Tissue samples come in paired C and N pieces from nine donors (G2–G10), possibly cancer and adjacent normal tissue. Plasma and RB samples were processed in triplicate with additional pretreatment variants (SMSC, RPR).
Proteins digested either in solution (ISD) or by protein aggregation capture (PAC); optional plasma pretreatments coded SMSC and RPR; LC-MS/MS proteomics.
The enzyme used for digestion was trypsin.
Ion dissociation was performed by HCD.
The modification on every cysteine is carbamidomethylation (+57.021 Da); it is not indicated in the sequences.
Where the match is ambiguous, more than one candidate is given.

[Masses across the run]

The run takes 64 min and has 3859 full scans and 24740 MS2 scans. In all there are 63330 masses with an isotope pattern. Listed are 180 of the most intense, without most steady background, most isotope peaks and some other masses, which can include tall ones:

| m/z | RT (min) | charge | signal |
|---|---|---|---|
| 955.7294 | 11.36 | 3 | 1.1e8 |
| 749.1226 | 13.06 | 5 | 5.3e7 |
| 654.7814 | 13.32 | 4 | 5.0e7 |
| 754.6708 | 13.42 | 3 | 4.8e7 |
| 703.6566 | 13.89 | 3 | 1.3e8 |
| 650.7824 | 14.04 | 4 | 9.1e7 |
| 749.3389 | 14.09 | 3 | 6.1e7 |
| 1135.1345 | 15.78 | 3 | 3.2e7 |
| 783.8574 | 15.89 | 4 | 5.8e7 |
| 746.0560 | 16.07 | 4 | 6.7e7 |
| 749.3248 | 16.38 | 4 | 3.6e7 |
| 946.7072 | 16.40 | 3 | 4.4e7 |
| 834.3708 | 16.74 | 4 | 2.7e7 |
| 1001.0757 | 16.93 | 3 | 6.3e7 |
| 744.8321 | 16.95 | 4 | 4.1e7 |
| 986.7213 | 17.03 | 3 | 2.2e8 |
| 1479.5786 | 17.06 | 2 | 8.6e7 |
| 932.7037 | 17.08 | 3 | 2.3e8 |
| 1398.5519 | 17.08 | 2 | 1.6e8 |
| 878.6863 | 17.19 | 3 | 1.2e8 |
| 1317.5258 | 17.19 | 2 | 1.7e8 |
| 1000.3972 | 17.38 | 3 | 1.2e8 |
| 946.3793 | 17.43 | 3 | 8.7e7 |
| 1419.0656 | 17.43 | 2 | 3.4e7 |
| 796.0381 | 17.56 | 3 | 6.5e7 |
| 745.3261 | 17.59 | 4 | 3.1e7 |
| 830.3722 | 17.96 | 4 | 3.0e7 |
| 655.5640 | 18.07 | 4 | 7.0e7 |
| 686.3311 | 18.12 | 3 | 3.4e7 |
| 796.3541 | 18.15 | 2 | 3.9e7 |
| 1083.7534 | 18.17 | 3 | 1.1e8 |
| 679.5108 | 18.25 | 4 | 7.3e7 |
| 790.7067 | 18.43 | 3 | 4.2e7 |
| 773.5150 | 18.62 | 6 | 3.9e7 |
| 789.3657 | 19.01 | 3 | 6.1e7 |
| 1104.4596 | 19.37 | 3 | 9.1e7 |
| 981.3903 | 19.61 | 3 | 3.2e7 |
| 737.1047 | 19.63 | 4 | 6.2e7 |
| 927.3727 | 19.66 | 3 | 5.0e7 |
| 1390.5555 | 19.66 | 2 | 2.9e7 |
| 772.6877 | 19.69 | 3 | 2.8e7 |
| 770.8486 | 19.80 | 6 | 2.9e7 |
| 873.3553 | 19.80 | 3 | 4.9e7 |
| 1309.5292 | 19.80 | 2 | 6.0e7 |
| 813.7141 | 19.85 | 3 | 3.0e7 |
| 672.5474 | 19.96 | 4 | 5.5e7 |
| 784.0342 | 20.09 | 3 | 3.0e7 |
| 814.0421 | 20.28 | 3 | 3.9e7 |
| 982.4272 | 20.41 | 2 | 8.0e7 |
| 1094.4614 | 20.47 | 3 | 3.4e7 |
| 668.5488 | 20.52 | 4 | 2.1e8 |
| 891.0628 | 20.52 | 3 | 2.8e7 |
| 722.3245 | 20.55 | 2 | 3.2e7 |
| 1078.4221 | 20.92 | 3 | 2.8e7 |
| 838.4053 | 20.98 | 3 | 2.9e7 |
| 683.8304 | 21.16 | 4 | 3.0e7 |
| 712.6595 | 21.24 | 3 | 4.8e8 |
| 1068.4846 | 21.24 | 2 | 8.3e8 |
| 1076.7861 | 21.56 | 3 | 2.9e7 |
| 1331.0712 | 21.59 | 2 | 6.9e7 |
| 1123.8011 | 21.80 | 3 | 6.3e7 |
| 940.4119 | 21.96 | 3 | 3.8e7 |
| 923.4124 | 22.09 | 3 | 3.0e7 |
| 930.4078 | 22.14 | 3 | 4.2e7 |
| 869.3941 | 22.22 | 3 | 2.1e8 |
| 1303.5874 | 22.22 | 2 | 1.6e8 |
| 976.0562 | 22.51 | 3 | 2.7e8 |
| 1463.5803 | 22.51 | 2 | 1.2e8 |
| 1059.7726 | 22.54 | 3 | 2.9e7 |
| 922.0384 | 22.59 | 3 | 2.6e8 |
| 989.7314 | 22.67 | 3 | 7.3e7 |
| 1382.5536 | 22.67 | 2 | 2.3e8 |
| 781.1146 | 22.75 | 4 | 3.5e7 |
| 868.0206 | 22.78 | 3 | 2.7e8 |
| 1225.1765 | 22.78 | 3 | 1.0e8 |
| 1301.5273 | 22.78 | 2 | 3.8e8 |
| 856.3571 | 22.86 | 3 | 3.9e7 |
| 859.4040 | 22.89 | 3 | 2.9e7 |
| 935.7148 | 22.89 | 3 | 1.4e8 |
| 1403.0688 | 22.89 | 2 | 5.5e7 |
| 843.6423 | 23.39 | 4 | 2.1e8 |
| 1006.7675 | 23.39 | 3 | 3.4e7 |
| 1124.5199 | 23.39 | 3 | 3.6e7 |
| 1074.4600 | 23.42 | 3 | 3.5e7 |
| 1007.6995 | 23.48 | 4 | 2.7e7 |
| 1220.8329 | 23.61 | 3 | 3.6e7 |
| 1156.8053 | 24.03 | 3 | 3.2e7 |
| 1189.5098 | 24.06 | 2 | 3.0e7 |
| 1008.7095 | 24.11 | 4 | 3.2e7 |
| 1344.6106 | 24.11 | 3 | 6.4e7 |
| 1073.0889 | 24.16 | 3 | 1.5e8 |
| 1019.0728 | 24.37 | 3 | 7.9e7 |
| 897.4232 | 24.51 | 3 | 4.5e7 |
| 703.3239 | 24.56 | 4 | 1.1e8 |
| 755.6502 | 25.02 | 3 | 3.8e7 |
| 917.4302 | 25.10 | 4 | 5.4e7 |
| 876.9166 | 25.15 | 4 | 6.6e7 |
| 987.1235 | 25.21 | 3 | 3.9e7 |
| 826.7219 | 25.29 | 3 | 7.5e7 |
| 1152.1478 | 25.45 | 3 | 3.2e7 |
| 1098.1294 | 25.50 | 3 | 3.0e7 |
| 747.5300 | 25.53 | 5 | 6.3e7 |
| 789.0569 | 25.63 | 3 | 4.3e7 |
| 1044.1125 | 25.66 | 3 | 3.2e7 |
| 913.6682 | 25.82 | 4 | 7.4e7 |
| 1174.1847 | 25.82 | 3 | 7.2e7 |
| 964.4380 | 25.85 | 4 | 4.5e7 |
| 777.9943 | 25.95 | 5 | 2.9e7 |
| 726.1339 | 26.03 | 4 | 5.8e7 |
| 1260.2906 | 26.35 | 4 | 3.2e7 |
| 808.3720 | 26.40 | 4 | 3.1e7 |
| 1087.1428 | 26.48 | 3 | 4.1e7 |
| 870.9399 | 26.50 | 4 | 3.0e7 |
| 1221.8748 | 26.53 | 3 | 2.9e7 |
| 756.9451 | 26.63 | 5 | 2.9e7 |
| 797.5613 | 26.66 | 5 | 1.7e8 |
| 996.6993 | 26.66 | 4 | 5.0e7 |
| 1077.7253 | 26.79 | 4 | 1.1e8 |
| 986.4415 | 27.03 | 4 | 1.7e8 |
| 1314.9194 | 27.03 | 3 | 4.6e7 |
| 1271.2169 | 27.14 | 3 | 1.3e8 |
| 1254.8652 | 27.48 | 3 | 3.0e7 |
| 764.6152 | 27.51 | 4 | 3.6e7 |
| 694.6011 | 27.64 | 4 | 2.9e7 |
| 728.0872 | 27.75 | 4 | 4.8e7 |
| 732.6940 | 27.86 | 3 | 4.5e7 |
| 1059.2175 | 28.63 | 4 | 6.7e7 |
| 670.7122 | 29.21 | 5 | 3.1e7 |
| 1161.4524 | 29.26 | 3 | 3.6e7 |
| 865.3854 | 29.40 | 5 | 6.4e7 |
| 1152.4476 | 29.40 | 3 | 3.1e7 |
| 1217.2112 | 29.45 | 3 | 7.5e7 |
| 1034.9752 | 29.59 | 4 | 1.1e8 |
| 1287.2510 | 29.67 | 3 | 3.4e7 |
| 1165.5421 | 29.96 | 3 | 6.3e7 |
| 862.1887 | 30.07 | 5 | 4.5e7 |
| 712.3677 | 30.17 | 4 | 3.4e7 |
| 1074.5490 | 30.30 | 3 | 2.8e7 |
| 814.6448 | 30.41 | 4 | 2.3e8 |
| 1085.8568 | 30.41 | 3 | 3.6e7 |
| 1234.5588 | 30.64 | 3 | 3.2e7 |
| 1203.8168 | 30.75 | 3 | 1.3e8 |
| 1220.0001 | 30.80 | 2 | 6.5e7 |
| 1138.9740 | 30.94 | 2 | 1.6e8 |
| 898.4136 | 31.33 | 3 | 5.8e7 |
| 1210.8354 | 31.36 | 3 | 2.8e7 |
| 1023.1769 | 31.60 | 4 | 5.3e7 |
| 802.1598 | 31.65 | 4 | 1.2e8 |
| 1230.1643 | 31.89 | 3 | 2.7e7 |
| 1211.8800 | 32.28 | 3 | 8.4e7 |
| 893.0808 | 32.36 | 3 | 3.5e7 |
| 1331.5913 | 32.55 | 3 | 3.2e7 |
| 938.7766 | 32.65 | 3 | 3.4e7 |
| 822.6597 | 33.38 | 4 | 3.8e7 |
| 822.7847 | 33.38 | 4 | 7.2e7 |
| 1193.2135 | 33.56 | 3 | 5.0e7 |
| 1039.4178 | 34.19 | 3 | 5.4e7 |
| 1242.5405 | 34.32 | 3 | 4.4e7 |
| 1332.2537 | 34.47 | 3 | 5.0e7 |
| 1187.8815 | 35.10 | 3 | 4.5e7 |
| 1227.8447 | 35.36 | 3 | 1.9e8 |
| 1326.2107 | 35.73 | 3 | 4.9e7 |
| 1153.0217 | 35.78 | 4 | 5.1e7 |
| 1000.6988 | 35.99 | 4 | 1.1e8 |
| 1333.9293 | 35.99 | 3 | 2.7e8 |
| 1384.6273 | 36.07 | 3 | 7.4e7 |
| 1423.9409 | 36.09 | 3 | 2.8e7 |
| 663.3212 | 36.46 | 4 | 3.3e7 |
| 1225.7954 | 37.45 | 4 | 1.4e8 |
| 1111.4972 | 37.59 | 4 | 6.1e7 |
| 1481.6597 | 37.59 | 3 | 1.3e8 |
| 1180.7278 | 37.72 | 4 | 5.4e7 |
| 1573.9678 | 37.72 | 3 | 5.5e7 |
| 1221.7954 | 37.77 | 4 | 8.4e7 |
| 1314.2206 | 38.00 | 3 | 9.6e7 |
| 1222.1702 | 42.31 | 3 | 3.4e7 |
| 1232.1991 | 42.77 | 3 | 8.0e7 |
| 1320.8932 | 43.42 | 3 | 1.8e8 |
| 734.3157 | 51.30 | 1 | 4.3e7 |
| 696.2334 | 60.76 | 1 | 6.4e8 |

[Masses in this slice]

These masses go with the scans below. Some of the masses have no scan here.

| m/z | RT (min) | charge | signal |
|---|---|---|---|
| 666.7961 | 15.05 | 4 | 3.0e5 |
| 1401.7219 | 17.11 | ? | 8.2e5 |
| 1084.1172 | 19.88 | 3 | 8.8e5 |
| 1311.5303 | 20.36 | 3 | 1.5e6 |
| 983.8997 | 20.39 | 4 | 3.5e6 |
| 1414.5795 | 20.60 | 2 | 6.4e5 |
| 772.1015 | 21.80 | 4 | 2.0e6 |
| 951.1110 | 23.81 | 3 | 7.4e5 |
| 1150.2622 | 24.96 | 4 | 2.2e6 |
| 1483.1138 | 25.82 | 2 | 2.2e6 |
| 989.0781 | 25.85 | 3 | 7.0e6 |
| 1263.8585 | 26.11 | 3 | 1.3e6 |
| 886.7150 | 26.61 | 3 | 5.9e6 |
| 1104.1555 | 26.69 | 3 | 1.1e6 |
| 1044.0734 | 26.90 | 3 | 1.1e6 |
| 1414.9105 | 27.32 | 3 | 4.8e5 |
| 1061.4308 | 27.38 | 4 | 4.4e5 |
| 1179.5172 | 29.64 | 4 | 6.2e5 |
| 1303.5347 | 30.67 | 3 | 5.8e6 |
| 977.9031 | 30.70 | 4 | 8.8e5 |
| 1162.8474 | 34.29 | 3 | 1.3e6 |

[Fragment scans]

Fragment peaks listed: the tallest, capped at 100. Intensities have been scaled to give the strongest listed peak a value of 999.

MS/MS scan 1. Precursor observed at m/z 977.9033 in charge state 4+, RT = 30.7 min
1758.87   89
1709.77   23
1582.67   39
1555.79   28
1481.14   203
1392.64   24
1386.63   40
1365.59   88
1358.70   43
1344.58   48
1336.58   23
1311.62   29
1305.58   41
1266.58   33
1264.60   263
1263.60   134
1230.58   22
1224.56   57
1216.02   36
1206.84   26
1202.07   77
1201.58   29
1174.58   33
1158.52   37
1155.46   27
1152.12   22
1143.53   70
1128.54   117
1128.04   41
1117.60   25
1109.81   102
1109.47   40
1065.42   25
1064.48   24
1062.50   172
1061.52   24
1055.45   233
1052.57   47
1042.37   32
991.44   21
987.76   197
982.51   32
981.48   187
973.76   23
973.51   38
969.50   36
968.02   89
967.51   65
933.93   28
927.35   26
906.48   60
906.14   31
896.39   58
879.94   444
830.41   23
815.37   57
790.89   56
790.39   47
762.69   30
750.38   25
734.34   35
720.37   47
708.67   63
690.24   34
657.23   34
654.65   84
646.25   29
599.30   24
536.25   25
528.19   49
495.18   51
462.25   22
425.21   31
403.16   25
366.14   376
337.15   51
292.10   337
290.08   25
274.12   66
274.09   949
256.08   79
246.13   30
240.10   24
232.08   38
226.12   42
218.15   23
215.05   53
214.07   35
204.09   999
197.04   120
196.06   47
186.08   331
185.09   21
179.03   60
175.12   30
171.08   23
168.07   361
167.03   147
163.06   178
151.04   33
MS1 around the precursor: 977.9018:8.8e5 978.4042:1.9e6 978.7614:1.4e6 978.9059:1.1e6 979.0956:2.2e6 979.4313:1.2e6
Candidate sequences:
  LCEQDSTFDGVTDKPILDCCACGTAK plus O-linked sugar of composition HexNAc1Hex1NeuAc2 (+947.323 Da), site not determined | fairly high, 90%
Identified fragments:
168.07	ox HexNAc-2H2O
186.08	ox HexNAc-H2O
204.09	ox HexNAc
218.15	y2
246.13	a2
274.09	ox NeuAc-H2O
274.12	b2
290.08	internal CE
292.10	ox NeuAc
366.14	ox HexHexNAc
403.16	b3
536.25	y5
646.25	b5
657.23	ox HexHexNAcNeuAc
927.35	y8
987.76	Y0 3+
1042.37	y9
1064.48	y19 2+
1155.46	y10
1158.52	y21 2+
1216.02	y22 2+
1344.58	y24 2+
1365.59	y12
1481.14	Y0 2+
1582.67	Y1 2+
1709.77	y15

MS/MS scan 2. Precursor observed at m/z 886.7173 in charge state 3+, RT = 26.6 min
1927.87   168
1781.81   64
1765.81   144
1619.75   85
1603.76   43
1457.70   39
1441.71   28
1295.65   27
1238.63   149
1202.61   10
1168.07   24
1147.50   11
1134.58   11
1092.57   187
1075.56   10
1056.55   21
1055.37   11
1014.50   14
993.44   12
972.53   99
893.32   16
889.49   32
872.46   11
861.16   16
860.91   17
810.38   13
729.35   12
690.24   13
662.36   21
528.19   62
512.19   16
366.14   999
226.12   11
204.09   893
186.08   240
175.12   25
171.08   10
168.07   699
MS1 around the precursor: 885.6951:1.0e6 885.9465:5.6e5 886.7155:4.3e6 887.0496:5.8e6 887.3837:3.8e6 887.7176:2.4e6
Candidate sequences:
  N(HexNAc4Hex5Fuc1)ISVMLGR | fairly high, 90%
Identified fragments:
168.07	ox HexNAc-2H2O
175.12	y1
186.08	ox HexNAc-H2O
204.09	ox HexNAc
366.14	ox HexHexNAc
512.19	ox HexHexNAcFuc
528.19	ox Hex2HexNAc
662.36	y6
729.35	Y3 2+
810.38	Y4 2+
889.49	Y0
1092.57	Y1
1238.63	Y1+Fuc
1295.65	Y2
1441.71	Y2+Fuc
1457.70	Y3
1619.75	Y4
1781.81	Y5

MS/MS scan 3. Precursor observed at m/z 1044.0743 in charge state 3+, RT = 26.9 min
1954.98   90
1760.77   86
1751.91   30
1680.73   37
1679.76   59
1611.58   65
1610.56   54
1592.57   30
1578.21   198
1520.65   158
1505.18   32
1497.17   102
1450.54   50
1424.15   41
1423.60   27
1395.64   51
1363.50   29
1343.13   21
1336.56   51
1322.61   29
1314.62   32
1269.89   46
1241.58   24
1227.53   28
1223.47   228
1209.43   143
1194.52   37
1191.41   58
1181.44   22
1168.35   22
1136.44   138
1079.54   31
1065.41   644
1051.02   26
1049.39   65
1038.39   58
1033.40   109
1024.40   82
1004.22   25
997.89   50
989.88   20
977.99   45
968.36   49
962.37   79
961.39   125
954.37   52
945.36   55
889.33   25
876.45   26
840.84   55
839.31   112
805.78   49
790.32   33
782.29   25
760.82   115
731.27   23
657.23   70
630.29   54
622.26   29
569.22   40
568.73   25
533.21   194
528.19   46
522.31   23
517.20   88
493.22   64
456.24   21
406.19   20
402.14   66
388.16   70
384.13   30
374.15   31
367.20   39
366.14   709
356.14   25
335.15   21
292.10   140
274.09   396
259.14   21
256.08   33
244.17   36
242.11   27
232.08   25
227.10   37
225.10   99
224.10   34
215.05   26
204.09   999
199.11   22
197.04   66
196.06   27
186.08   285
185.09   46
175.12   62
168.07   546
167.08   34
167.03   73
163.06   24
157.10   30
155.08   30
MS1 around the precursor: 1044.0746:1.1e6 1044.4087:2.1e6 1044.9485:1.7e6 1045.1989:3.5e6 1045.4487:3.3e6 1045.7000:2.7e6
Candidate sequences:
  SHYELCGDSCPGSCPSLSAPEGCESACR | high, 99%
Identified fragments:
175.12	y1
224.10	internal PGS-H2O
225.10	b2
242.11	internal PGS
335.15	y2
388.16	b3
402.14	internal SCPG
406.19	y3
456.24	internal PSLSA
493.22	y4
517.20	b4
533.21	y9 2+
568.73	y10 2+
622.26	y5
630.29	b5
760.82	y14 2+
782.29	y6
790.32	b6
805.78	b14 2+
839.31	y7
840.84	y15 2+
945.36	b17-H2O 2+
954.37	b17 2+
961.39	y18 2+
962.37	b8
968.36	y8
997.89	b18 2+
1024.40	b19-H2O 2+
1033.40	b19 2+
1038.39	p-NH3 3+
1049.39	b9
1065.41	y9
1136.44	y10
1181.44	a10
1191.41	b10-H2O
1209.43	b10
1223.47	y11
1336.56	y12
1363.50	b12
1423.60	y13
1450.54	b13
1520.65	y14
1592.57	b14-H2O
1610.56	b14
1611.58	b14 13C

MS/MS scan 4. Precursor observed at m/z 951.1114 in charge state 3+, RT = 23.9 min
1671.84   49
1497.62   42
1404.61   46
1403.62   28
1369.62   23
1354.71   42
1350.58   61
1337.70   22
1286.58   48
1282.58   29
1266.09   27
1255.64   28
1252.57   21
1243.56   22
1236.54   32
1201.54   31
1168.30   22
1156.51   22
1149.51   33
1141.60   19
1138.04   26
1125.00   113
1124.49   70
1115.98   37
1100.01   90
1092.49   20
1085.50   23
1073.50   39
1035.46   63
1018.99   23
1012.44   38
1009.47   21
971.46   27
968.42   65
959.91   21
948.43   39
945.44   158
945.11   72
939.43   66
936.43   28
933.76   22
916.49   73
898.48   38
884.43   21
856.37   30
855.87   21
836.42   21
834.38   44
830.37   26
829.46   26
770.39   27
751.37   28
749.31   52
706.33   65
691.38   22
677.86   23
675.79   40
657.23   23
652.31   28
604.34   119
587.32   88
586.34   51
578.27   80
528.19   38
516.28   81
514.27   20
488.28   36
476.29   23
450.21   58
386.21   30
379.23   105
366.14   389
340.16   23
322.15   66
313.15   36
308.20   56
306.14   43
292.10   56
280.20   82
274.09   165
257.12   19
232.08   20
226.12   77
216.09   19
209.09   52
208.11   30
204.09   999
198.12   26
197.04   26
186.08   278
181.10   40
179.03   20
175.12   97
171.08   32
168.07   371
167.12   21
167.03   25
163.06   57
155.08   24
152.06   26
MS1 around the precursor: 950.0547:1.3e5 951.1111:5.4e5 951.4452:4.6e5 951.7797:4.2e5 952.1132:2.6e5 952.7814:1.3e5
Candidate sequences:
  QPPPLAPQSPQGGVM(ox)GGSNSNQQQQM(ox)R | high, 99%
Identified fragments:
175.12	y1
198.12	a2
208.11	b2-H2O
209.09	b2-NH3
226.12	b2
306.14	b3-NH3
308.20	internal PPL
313.15	internal PQS
322.15	y2
340.16	internal PQGG
379.23	internal PPLA
386.21	y3-CH4SO
450.21	y3
476.29	internal PPPLA
514.27	y4-CH4SO
516.28	b5-NH3
578.27	y4
586.34	b6-H2O
587.32	b6-NH3
604.34	b6
675.79	y12 2+
706.33	y5
749.31	y13 2+
770.39	y6-CH4SO
829.46	b8
834.38	y6
855.87	y16 2+
856.37	y16 2+ 13C
884.43	y7-CH4SO
898.48	b9-H2O
916.49	b9
945.11	p-H2O 3+
945.44	p-NH3 3+
948.43	y7
959.91	y18-NH3 2+
968.42	y18 2+
971.46	y8-CH4SO
1035.46	y8
1085.50	y9-CH4SO
1092.49	y21-CH4SO 2+
1115.98	y21-NH3 2+
1124.49	y21 2+
1125.00	y21 2+ 13C
1141.60	b11
1149.51	y9
1236.54	y10
1255.64	b13
1286.58	y12-CH4SO
1350.58	y12
1354.71	b14
1497.62	y13

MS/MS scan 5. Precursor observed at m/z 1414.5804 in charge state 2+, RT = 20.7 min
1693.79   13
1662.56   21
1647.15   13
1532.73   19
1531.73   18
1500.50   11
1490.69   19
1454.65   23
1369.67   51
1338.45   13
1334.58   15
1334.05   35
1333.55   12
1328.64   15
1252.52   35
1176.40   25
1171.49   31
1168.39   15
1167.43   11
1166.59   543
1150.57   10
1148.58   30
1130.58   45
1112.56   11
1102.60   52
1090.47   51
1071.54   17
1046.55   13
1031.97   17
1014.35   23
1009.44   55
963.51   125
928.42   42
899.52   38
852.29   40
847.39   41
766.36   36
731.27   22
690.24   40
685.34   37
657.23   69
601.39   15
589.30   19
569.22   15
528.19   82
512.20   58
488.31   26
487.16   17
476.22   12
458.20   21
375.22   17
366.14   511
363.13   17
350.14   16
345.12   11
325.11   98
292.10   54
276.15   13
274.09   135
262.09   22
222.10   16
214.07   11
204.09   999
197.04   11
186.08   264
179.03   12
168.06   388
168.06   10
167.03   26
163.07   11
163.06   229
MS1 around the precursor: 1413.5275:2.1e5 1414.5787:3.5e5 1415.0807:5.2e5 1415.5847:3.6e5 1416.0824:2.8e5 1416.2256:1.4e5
Candidate sequences:
  NM(ox)TLLVEK with an N-glycan of about 1865 Da, composition not settled | fairly high, 90%
Identified fragments:
168.06	ox HexNAc-2H2O
186.08	ox HexNAc-H2O
204.09	ox HexNAc
262.09	b2
276.15	y2
345.12	b3-H2O
363.13	b3
366.14	ox HexHexNAc
375.22	y3
458.20	b4-H2O
476.22	b4
488.31	y4
528.19	ox Hex2HexNAc
589.30	b5
601.39	y5
685.34	Y2 2+
766.36	Y3 2+
847.39	Y4 2+
928.42	Y5 2+
963.51	Y0
1166.59	Y1
1369.67	Y2
1531.73	Y3
1532.73	Y3 13C

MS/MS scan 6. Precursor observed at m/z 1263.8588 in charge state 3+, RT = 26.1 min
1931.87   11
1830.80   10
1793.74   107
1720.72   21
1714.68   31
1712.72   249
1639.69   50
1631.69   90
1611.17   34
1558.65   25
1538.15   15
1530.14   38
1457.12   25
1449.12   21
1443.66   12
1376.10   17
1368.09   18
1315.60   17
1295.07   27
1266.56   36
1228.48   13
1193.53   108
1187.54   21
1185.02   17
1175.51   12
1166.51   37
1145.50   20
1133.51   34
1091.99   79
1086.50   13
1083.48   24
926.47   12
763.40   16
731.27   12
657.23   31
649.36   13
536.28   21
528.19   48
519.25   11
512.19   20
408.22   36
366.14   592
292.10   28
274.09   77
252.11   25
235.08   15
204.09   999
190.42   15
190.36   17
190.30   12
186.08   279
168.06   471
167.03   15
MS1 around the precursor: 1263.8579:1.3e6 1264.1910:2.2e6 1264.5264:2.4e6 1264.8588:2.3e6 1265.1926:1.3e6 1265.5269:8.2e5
Candidate sequences:
  NHTCNLQQTCYNLQGGFK plus an N-glycan near 1607 Da; its composition is open | fairly high, 90%
Identified fragments:
168.06	ox HexNAc-2H2O
186.08	ox HexNAc-H2O
204.09	ox HexNAc
235.08	b2-NH3
252.11	b2
366.14	ox HexHexNAc
408.22	y4
512.19	ox HexHexNAcFuc
519.25	y5-NH3
528.19	ox Hex2HexNAc
536.28	y5
649.36	y6
763.40	y7
926.47	y8
1086.50	y9
1091.99	Y0 2+
1187.54	y10
1193.53	Y1 2+
1266.56	Y1+Fuc 2+
1295.07	Y2 2+
1315.60	y11
1368.09	Y2+Fuc 2+
1376.10	Y3 2+
1443.66	y12
1457.12	Y4 2+
1538.15	Y5 2+
1830.80	y15
1931.87	y16

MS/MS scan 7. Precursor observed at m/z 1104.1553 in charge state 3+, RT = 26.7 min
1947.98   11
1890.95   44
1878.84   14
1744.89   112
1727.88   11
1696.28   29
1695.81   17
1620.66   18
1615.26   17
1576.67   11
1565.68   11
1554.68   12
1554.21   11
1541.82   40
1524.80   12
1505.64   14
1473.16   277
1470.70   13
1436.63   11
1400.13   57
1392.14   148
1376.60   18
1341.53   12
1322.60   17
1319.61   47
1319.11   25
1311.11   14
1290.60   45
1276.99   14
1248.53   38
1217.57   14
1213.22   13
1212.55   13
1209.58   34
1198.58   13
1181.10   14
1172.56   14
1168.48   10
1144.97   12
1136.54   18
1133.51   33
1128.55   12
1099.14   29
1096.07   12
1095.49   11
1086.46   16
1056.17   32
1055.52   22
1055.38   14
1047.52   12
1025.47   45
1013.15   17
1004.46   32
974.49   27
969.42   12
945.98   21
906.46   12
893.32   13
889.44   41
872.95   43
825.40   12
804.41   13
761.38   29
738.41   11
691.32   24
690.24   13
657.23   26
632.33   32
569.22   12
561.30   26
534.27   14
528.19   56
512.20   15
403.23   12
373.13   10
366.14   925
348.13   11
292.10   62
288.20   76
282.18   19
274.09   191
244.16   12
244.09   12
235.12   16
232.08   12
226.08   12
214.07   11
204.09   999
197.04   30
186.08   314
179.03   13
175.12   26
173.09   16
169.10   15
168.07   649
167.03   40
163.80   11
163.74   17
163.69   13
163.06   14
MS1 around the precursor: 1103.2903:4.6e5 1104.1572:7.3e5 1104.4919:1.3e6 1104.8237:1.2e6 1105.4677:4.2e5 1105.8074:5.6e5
Candidate sequences:
  IPAINQTITEANEK, glycosylated (about 1769 Da of glycan, composition uncertain) | fairly high, 90%
Identified fragments:
168.07	ox HexNAc-2H2O
169.10	internal PA
186.08	ox HexNAc-H2O
204.09	ox HexNAc
226.08	internal NE-H2O
244.09	internal NE
282.18	b3
366.14	ox HexHexNAc
512.20	ox HexHexNAcFuc
528.19	ox Hex2HexNAc
691.32	y6
738.41	b7
804.41	y7
872.95	Y1 2+
945.98	Y1+Fuc 2+
974.49	Y2 2+
1047.52	Y2+Fuc 2+
1055.52	Y3 2+
1136.54	Y4 2+
1217.57	Y5 2+
1541.82	Y0
1744.89	Y1
1890.95	Y1+Fuc
1947.98	Y2

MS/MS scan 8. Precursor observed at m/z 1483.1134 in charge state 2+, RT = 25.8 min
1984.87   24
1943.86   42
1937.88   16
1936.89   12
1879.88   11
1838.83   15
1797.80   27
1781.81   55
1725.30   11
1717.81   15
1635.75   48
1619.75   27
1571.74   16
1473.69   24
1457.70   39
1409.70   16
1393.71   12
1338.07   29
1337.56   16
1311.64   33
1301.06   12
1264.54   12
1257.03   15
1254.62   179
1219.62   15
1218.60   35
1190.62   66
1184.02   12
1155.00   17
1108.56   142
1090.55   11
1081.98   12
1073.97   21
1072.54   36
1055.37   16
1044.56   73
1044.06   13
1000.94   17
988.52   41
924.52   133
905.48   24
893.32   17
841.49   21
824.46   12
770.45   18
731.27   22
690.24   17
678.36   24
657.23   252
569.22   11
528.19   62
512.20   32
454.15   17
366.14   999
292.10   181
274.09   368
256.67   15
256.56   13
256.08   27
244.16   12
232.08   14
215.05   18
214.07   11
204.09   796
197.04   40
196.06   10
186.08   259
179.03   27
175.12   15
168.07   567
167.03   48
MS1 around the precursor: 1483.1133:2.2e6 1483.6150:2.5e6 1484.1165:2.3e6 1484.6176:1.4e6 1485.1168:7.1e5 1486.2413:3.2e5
Candidate sequences:
  N(HexNAc4Hex5Fuc1NeuAc1)ISVM(ox)LGR | fairly high, 90%
Identified fragments:
168.07	ox HexNAc-2H2O
175.12	y1
186.08	ox HexNAc-H2O
204.09	ox HexNAc
274.09	ox NeuAc-H2O
292.10	ox NeuAc
366.14	ox HexHexNAc
512.20	ox HexHexNAcFuc
528.19	ox Hex2HexNAc
657.23	ox HexHexNAcNeuAc
678.36	y6
905.48	Y0
1108.56	Y1
1254.62	Y1+Fuc
1311.64	Y2
1457.70	Y2+Fuc
1473.69	Y3
1635.75	Y4
1797.80	Y5

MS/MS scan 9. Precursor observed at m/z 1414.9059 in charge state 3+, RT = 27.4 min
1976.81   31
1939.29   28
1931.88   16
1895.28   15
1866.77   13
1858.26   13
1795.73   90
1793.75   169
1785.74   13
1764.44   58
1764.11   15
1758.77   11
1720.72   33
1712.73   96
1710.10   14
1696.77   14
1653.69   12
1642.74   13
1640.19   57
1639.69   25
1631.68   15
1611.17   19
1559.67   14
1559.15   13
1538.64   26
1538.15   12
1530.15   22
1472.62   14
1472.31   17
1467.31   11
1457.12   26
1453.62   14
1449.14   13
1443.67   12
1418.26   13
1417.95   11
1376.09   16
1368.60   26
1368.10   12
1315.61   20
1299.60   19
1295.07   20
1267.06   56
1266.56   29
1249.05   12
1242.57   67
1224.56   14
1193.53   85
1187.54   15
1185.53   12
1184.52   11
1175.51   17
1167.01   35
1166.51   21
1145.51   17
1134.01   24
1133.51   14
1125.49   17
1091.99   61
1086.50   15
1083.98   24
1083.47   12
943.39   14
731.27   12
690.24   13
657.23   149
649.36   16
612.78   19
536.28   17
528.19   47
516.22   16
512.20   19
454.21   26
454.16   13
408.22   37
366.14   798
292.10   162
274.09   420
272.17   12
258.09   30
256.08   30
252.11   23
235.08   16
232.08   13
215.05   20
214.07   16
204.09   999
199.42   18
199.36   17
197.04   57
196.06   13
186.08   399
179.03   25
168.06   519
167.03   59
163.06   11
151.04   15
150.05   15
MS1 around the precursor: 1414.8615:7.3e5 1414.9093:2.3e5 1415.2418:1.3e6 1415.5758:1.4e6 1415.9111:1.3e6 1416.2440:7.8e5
Candidate sequences:
  N(HexNAc4Hex5Fuc1NeuAc1)HTCNLQQTCYNLQGGFK | fairly high, 90%
Identified fragments:
168.06	ox HexNAc-2H2O
186.08	ox HexNAc-H2O
204.09	ox HexNAc
235.08	b2-NH3
252.11	b2
274.09	ox NeuAc-H2O
292.10	ox NeuAc
366.14	ox HexHexNAc
408.22	y4
512.20	ox HexHexNAcFuc
516.22	internal CNLQ
528.19	ox Hex2HexNAc
536.28	y5
649.36	y6
657.23	ox HexHexNAcNeuAc
1086.50	y9
1091.99	Y0 2+
1187.54	y10
1193.53	Y1 2+
1266.56	Y1+Fuc 2+
1267.06	Y1+Fuc 2+ 13C
1295.07	Y2 2+
1315.61	y11
1368.10	Y2+Fuc 2+
1368.60	Y2+Fuc 2+ 13C
1376.09	Y3 2+
1443.67	y12
1457.12	Y4 2+
1538.15	Y5 2+
1538.64	Y5 2+ 13C
1931.88	y16

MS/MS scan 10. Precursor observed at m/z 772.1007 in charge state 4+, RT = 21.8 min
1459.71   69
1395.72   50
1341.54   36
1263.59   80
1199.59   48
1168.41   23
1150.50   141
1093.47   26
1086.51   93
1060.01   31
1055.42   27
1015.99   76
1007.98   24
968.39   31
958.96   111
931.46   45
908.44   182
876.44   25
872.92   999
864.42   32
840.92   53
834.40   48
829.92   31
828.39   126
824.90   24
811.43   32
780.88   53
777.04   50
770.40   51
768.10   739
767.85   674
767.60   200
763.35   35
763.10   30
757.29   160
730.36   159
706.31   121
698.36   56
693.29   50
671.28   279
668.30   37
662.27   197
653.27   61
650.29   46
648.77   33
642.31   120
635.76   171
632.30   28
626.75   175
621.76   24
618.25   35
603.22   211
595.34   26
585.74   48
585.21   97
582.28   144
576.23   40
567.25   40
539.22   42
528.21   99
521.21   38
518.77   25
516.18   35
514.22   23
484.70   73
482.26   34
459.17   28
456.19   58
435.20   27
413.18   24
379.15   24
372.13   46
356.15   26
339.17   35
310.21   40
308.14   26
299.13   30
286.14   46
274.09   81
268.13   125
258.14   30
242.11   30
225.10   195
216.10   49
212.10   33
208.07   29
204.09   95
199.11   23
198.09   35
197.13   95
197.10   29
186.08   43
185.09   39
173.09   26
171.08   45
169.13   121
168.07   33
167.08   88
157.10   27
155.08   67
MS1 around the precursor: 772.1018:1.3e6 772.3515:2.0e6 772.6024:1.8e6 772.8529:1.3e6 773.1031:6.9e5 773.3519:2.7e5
Candidate sequences:
  SHM(ox)SGSPGPGGSNTAPSTPVIGGSDKPGM(ox)EEK | high, 98%
Identified fragments:
155.08	internal PG
157.10	internal SP-CO
167.08	internal SP-H2O
169.13	internal PV-CO
173.09	internal TA
185.09	internal SP
197.10	a2
197.13	internal PV
198.09	internal NT-H2O
199.11	internal TP
212.10	internal GPG
216.10	internal NT
225.10	b2
242.11	internal GSP
258.14	y2-H2O
268.13	internal PST-H2O
286.14	internal PST
299.13	internal GSPG
308.14	b3-CH4SO
310.21	internal PVI
339.17	internal SPGP
372.13	b3
379.15	b8 2+
413.18	internal PGGSN
456.19	b10 2+
459.17	b4
482.26	internal PSTPV
484.70	b11 2+
516.18	b5
528.21	b12 2+
539.22	b6-CH4SO
576.23	b13-H2O 2+
582.28	y17 3+
585.21	b6-H2O
595.34	internal PSTPVI
603.22	b6
626.75	b14-H2O 2+
632.30	y12 2+
635.76	b14 2+
642.31	y6-CH4SO
662.27	b15-H2O 2+
671.28	b15 2+
693.29	b8-CH4SO
698.36	y14-CH4SO 2+
706.31	y6
730.36	y14 2+
757.29	b8
767.60	p-H2O 4+
767.85	p-NH3 4+
768.10	p-NH3 4+ 13C
770.40	y7-CH4SO
777.04	y24 3+
780.88	y15 2+
828.39	y26 3+
834.40	y7
840.92	y17-CH4SO 2+
872.92	y17 2+
876.44	y18-CH4SO 2+
908.44	y18 2+
958.96	y19 2+
968.39	b11
1015.99	y20 2+
1055.42	b12
1086.51	y11-CH4SO
1093.47	y10
1150.50	y11
1199.59	y12-CH4SO
1263.59	y12
1341.54	b15
1395.72	y14-CH4SO
1459.71	y14

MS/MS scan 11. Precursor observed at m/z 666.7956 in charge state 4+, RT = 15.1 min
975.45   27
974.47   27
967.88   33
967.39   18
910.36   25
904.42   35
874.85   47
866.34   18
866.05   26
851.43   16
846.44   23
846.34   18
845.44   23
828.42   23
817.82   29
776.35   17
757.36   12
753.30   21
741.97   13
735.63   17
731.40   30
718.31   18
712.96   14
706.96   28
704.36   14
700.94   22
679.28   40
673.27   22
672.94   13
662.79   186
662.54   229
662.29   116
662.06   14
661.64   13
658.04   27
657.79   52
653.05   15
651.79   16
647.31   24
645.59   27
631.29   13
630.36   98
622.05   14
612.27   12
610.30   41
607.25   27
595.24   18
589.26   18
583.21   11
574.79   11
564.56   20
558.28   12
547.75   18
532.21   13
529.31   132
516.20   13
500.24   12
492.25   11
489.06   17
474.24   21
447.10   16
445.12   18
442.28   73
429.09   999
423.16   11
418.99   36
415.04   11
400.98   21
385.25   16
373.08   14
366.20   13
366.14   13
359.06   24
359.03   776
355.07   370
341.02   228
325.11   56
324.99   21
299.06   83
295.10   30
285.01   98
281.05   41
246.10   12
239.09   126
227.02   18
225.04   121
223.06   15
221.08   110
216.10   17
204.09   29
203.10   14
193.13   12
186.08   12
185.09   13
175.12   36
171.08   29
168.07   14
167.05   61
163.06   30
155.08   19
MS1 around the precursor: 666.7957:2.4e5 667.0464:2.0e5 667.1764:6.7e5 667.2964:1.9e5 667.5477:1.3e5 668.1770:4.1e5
Candidate sequences:
  TTHGSESDGHSHGSQEGGANTTSGPIR | fairly high, 90%
Identified fragments:
175.12	y1
185.09	b2-H2O
193.13	y3 2+
203.10	b2
366.20	y7 2+
385.25	y3
442.28	y4
529.31	y5
564.56	b17 3+
595.24	b6-H2O
607.25	b19 3+
630.36	y6
662.29	p-H2O 4+
662.54	p-NH3 4+
662.79	p-NH3 4+ 13C
731.40	y7
753.30	b15 2+
776.35	y16-NH3 2+
817.82	b16 2+
828.42	y8-NH3
845.44	y8
846.34	b17 2+
866.34	b18-NH3 2+
874.85	b18 2+
910.36	b19 2+
967.39	b20 2+
967.88	b20 2+ 13C

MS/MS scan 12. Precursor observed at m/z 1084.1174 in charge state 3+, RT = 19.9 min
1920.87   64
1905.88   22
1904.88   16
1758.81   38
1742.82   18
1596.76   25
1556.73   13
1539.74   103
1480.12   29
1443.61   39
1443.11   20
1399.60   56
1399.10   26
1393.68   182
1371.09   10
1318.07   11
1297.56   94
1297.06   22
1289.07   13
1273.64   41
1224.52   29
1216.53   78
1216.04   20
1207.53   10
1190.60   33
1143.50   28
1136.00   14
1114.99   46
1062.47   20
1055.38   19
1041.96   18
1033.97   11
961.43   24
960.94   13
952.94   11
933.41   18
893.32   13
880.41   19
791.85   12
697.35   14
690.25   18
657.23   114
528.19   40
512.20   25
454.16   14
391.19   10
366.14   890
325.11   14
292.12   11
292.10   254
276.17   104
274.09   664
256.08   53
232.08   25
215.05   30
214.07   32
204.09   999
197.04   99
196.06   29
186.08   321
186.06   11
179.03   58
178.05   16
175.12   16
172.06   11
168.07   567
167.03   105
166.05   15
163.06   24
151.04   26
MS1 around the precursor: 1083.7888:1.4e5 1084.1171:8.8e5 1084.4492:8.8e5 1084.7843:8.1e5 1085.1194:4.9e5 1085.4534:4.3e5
Candidate sequences:
  VLVSN(HexNAc4Hex5Fuc1NeuAc1)ASEDTR | fairly high, 90%
Identified fragments:
168.07	ox HexNAc-2H2O
175.12	y1
186.08	ox HexNAc-H2O
204.09	ox HexNAc
274.09	ox NeuAc-H2O
276.17	y2
292.10	ox NeuAc
366.14	ox HexHexNAc
391.19	y3
512.20	ox HexHexNAcFuc
528.19	ox Hex2HexNAc
657.23	ox HexHexNAcNeuAc
697.35	Y1 2+
960.94	Y4 2+
961.43	y9-NH3
1041.96	Y5 2+
1190.60	Y0
1393.68	Y1
1539.74	Y1+Fuc
1596.76	Y2
1742.82	Y2+Fuc
1758.81	Y3
1920.87	Y4

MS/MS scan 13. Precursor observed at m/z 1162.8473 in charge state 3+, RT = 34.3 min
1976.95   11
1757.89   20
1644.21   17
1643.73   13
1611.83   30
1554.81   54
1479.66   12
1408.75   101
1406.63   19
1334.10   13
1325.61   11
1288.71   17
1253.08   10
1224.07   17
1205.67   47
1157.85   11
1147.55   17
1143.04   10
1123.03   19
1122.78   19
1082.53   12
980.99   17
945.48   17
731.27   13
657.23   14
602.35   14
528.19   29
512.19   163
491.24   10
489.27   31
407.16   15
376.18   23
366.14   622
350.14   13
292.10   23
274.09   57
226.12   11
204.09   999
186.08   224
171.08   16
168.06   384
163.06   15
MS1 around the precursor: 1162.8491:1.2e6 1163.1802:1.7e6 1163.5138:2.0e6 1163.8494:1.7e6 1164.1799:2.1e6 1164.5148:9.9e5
Candidate sequences:
  LDFIILNETK carrying about 2280 Da of N-glycan of unsettled composition, taking the precursor as the M+1 isotope peak | fairly high, 90%
Identified fragments:
168.06	ox HexNAc-2H2O
186.08	ox HexNAc-H2O
204.09	ox HexNAc
366.14	ox HexHexNAc
376.18	b3
489.27	b4
491.24	y4
512.19	ox HexHexNAcFuc
528.19	ox Hex2HexNAc
602.35	b5
1205.67	Y0
1408.75	Y1
1554.81	Y1+Fuc
1611.83	Y2
1757.89	Y2+Fuc

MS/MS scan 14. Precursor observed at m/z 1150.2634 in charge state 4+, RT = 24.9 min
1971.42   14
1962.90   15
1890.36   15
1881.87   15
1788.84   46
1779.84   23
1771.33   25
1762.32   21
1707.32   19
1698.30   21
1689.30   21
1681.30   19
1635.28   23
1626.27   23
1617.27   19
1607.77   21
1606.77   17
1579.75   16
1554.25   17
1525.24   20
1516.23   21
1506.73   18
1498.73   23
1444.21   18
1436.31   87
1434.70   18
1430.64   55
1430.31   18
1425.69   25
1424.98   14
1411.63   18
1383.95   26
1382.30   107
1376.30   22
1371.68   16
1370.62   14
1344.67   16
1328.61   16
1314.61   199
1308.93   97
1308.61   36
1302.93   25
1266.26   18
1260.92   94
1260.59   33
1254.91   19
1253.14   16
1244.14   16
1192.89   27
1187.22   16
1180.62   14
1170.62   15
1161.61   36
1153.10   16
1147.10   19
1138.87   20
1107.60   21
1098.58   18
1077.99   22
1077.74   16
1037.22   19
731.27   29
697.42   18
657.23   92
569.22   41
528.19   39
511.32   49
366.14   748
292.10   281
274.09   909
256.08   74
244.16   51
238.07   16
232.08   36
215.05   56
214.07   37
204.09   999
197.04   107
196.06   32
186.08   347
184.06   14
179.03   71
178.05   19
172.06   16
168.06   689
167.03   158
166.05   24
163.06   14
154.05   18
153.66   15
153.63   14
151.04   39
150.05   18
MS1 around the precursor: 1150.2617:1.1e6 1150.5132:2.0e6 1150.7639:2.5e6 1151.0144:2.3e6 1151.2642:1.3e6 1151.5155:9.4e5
Candidate sequences: unassigned

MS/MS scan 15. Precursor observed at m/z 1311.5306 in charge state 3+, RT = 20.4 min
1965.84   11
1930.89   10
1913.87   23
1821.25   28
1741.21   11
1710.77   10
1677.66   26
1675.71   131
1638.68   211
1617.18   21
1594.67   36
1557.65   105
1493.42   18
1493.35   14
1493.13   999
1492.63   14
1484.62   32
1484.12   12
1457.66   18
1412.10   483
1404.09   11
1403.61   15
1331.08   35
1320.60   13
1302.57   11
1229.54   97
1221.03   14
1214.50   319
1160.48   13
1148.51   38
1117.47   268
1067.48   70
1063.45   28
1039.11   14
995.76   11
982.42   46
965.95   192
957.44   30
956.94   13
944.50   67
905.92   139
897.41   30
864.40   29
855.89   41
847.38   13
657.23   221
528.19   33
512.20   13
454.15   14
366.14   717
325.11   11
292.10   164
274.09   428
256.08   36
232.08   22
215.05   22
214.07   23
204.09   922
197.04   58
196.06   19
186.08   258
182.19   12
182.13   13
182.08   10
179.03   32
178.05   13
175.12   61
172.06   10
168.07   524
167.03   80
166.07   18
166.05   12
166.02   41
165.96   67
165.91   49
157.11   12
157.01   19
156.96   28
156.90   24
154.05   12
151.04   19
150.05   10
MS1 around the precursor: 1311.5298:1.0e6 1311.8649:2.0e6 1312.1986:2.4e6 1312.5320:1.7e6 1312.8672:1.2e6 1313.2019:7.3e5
Candidate sequences:
  RNHSCEPCQTLAVR plus an N-glycan near 2205 Da; its composition is open | fairly high, 90%
Identified fragments:
157.11	y1-H2O
168.07	ox HexNAc-2H2O
175.12	y1
186.08	ox HexNAc-H2O
204.09	ox HexNAc
274.09	ox NeuAc-H2O
292.10	ox NeuAc
366.14	ox HexHexNAc
512.20	b8-H2O 2+
528.19	ox Hex2HexNAc
657.23	ox HexHexNAcNeuAc
864.40	Y0 2+
944.50	y8
965.95	Y1 2+
1067.48	Y2 2+
1148.51	Y3 2+
1229.54	Y4 2+
1302.57	y11-H2O
1320.60	y11
1457.66	y12
1930.89	Y1

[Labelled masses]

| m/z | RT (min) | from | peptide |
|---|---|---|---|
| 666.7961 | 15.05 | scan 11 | TTHGSESDGHSHGSQEGGANTTSGPIR |
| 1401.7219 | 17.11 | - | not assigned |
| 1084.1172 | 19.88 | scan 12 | VLVSN(HexNAc4Hex5Fuc1NeuAc1)ASEDTR |
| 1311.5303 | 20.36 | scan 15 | RNHSCEPCQTLAVR with an N-glycan of about 2205 Da, composition not settled |
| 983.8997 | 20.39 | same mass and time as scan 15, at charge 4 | RNHSCEPCQTLAVR carrying about 2205 Da of N-glycan of unsettled composition |
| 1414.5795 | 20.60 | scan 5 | NM(ox)TLLVEK plus an N-glycan near 1865 Da; its composition is open |
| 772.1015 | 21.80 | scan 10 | SHM(ox)SGSPGPGGSNTAPSTPVIGGSDKPGM(ox)EEK |
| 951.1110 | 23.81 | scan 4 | QPPPLAPQSPQGGVM(ox)GGSNSNQQQQM(ox)R |
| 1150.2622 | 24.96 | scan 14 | not assigned |
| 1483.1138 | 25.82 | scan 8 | N(HexNAc4Hex5Fuc1NeuAc1)ISVM(ox)LGR |
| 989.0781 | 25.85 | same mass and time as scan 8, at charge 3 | N(HexNAc4Hex5Fuc1NeuAc1)ISVM(ox)LGR |
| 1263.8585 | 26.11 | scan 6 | NHTCNLQQTCYNLQGGFK carrying about 1607 Da of N-glycan of unsettled composition |
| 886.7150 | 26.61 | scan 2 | N(HexNAc4Hex5Fuc1)ISVMLGR |
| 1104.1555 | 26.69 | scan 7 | IPAINQTITEANEK carrying about 1769 Da of N-glycan of unsettled composition |
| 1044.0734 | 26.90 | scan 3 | SHYELCGDSCPGSCPSLSAPEGCESACR |
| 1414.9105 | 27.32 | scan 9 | N(HexNAc4Hex5Fuc1NeuAc1)HTCNLQQTCYNLQGGFK |
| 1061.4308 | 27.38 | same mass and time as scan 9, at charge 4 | N(HexNAc4Hex5Fuc1NeuAc1)HTCNLQQTCYNLQGGFK |
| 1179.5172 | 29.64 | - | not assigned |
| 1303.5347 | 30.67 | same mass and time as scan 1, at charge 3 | LCEQDSTFDGVTDKPILDCCACGTAK with O-linked sugar of composition HexNAc1Hex1NeuAc2 (+947.323 Da) (unlocalised) |
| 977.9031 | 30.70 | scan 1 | LCEQDSTFDGVTDKPILDCCACGTAK with O-linked sugar of composition HexNAc1Hex1NeuAc2 (+947.323 Da); the site is not settled |
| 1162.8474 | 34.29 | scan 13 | LDFIILNETK carrying about 2280 Da of N-glycan of unsettled composition, taking the precursor as the M+1 isotope peak |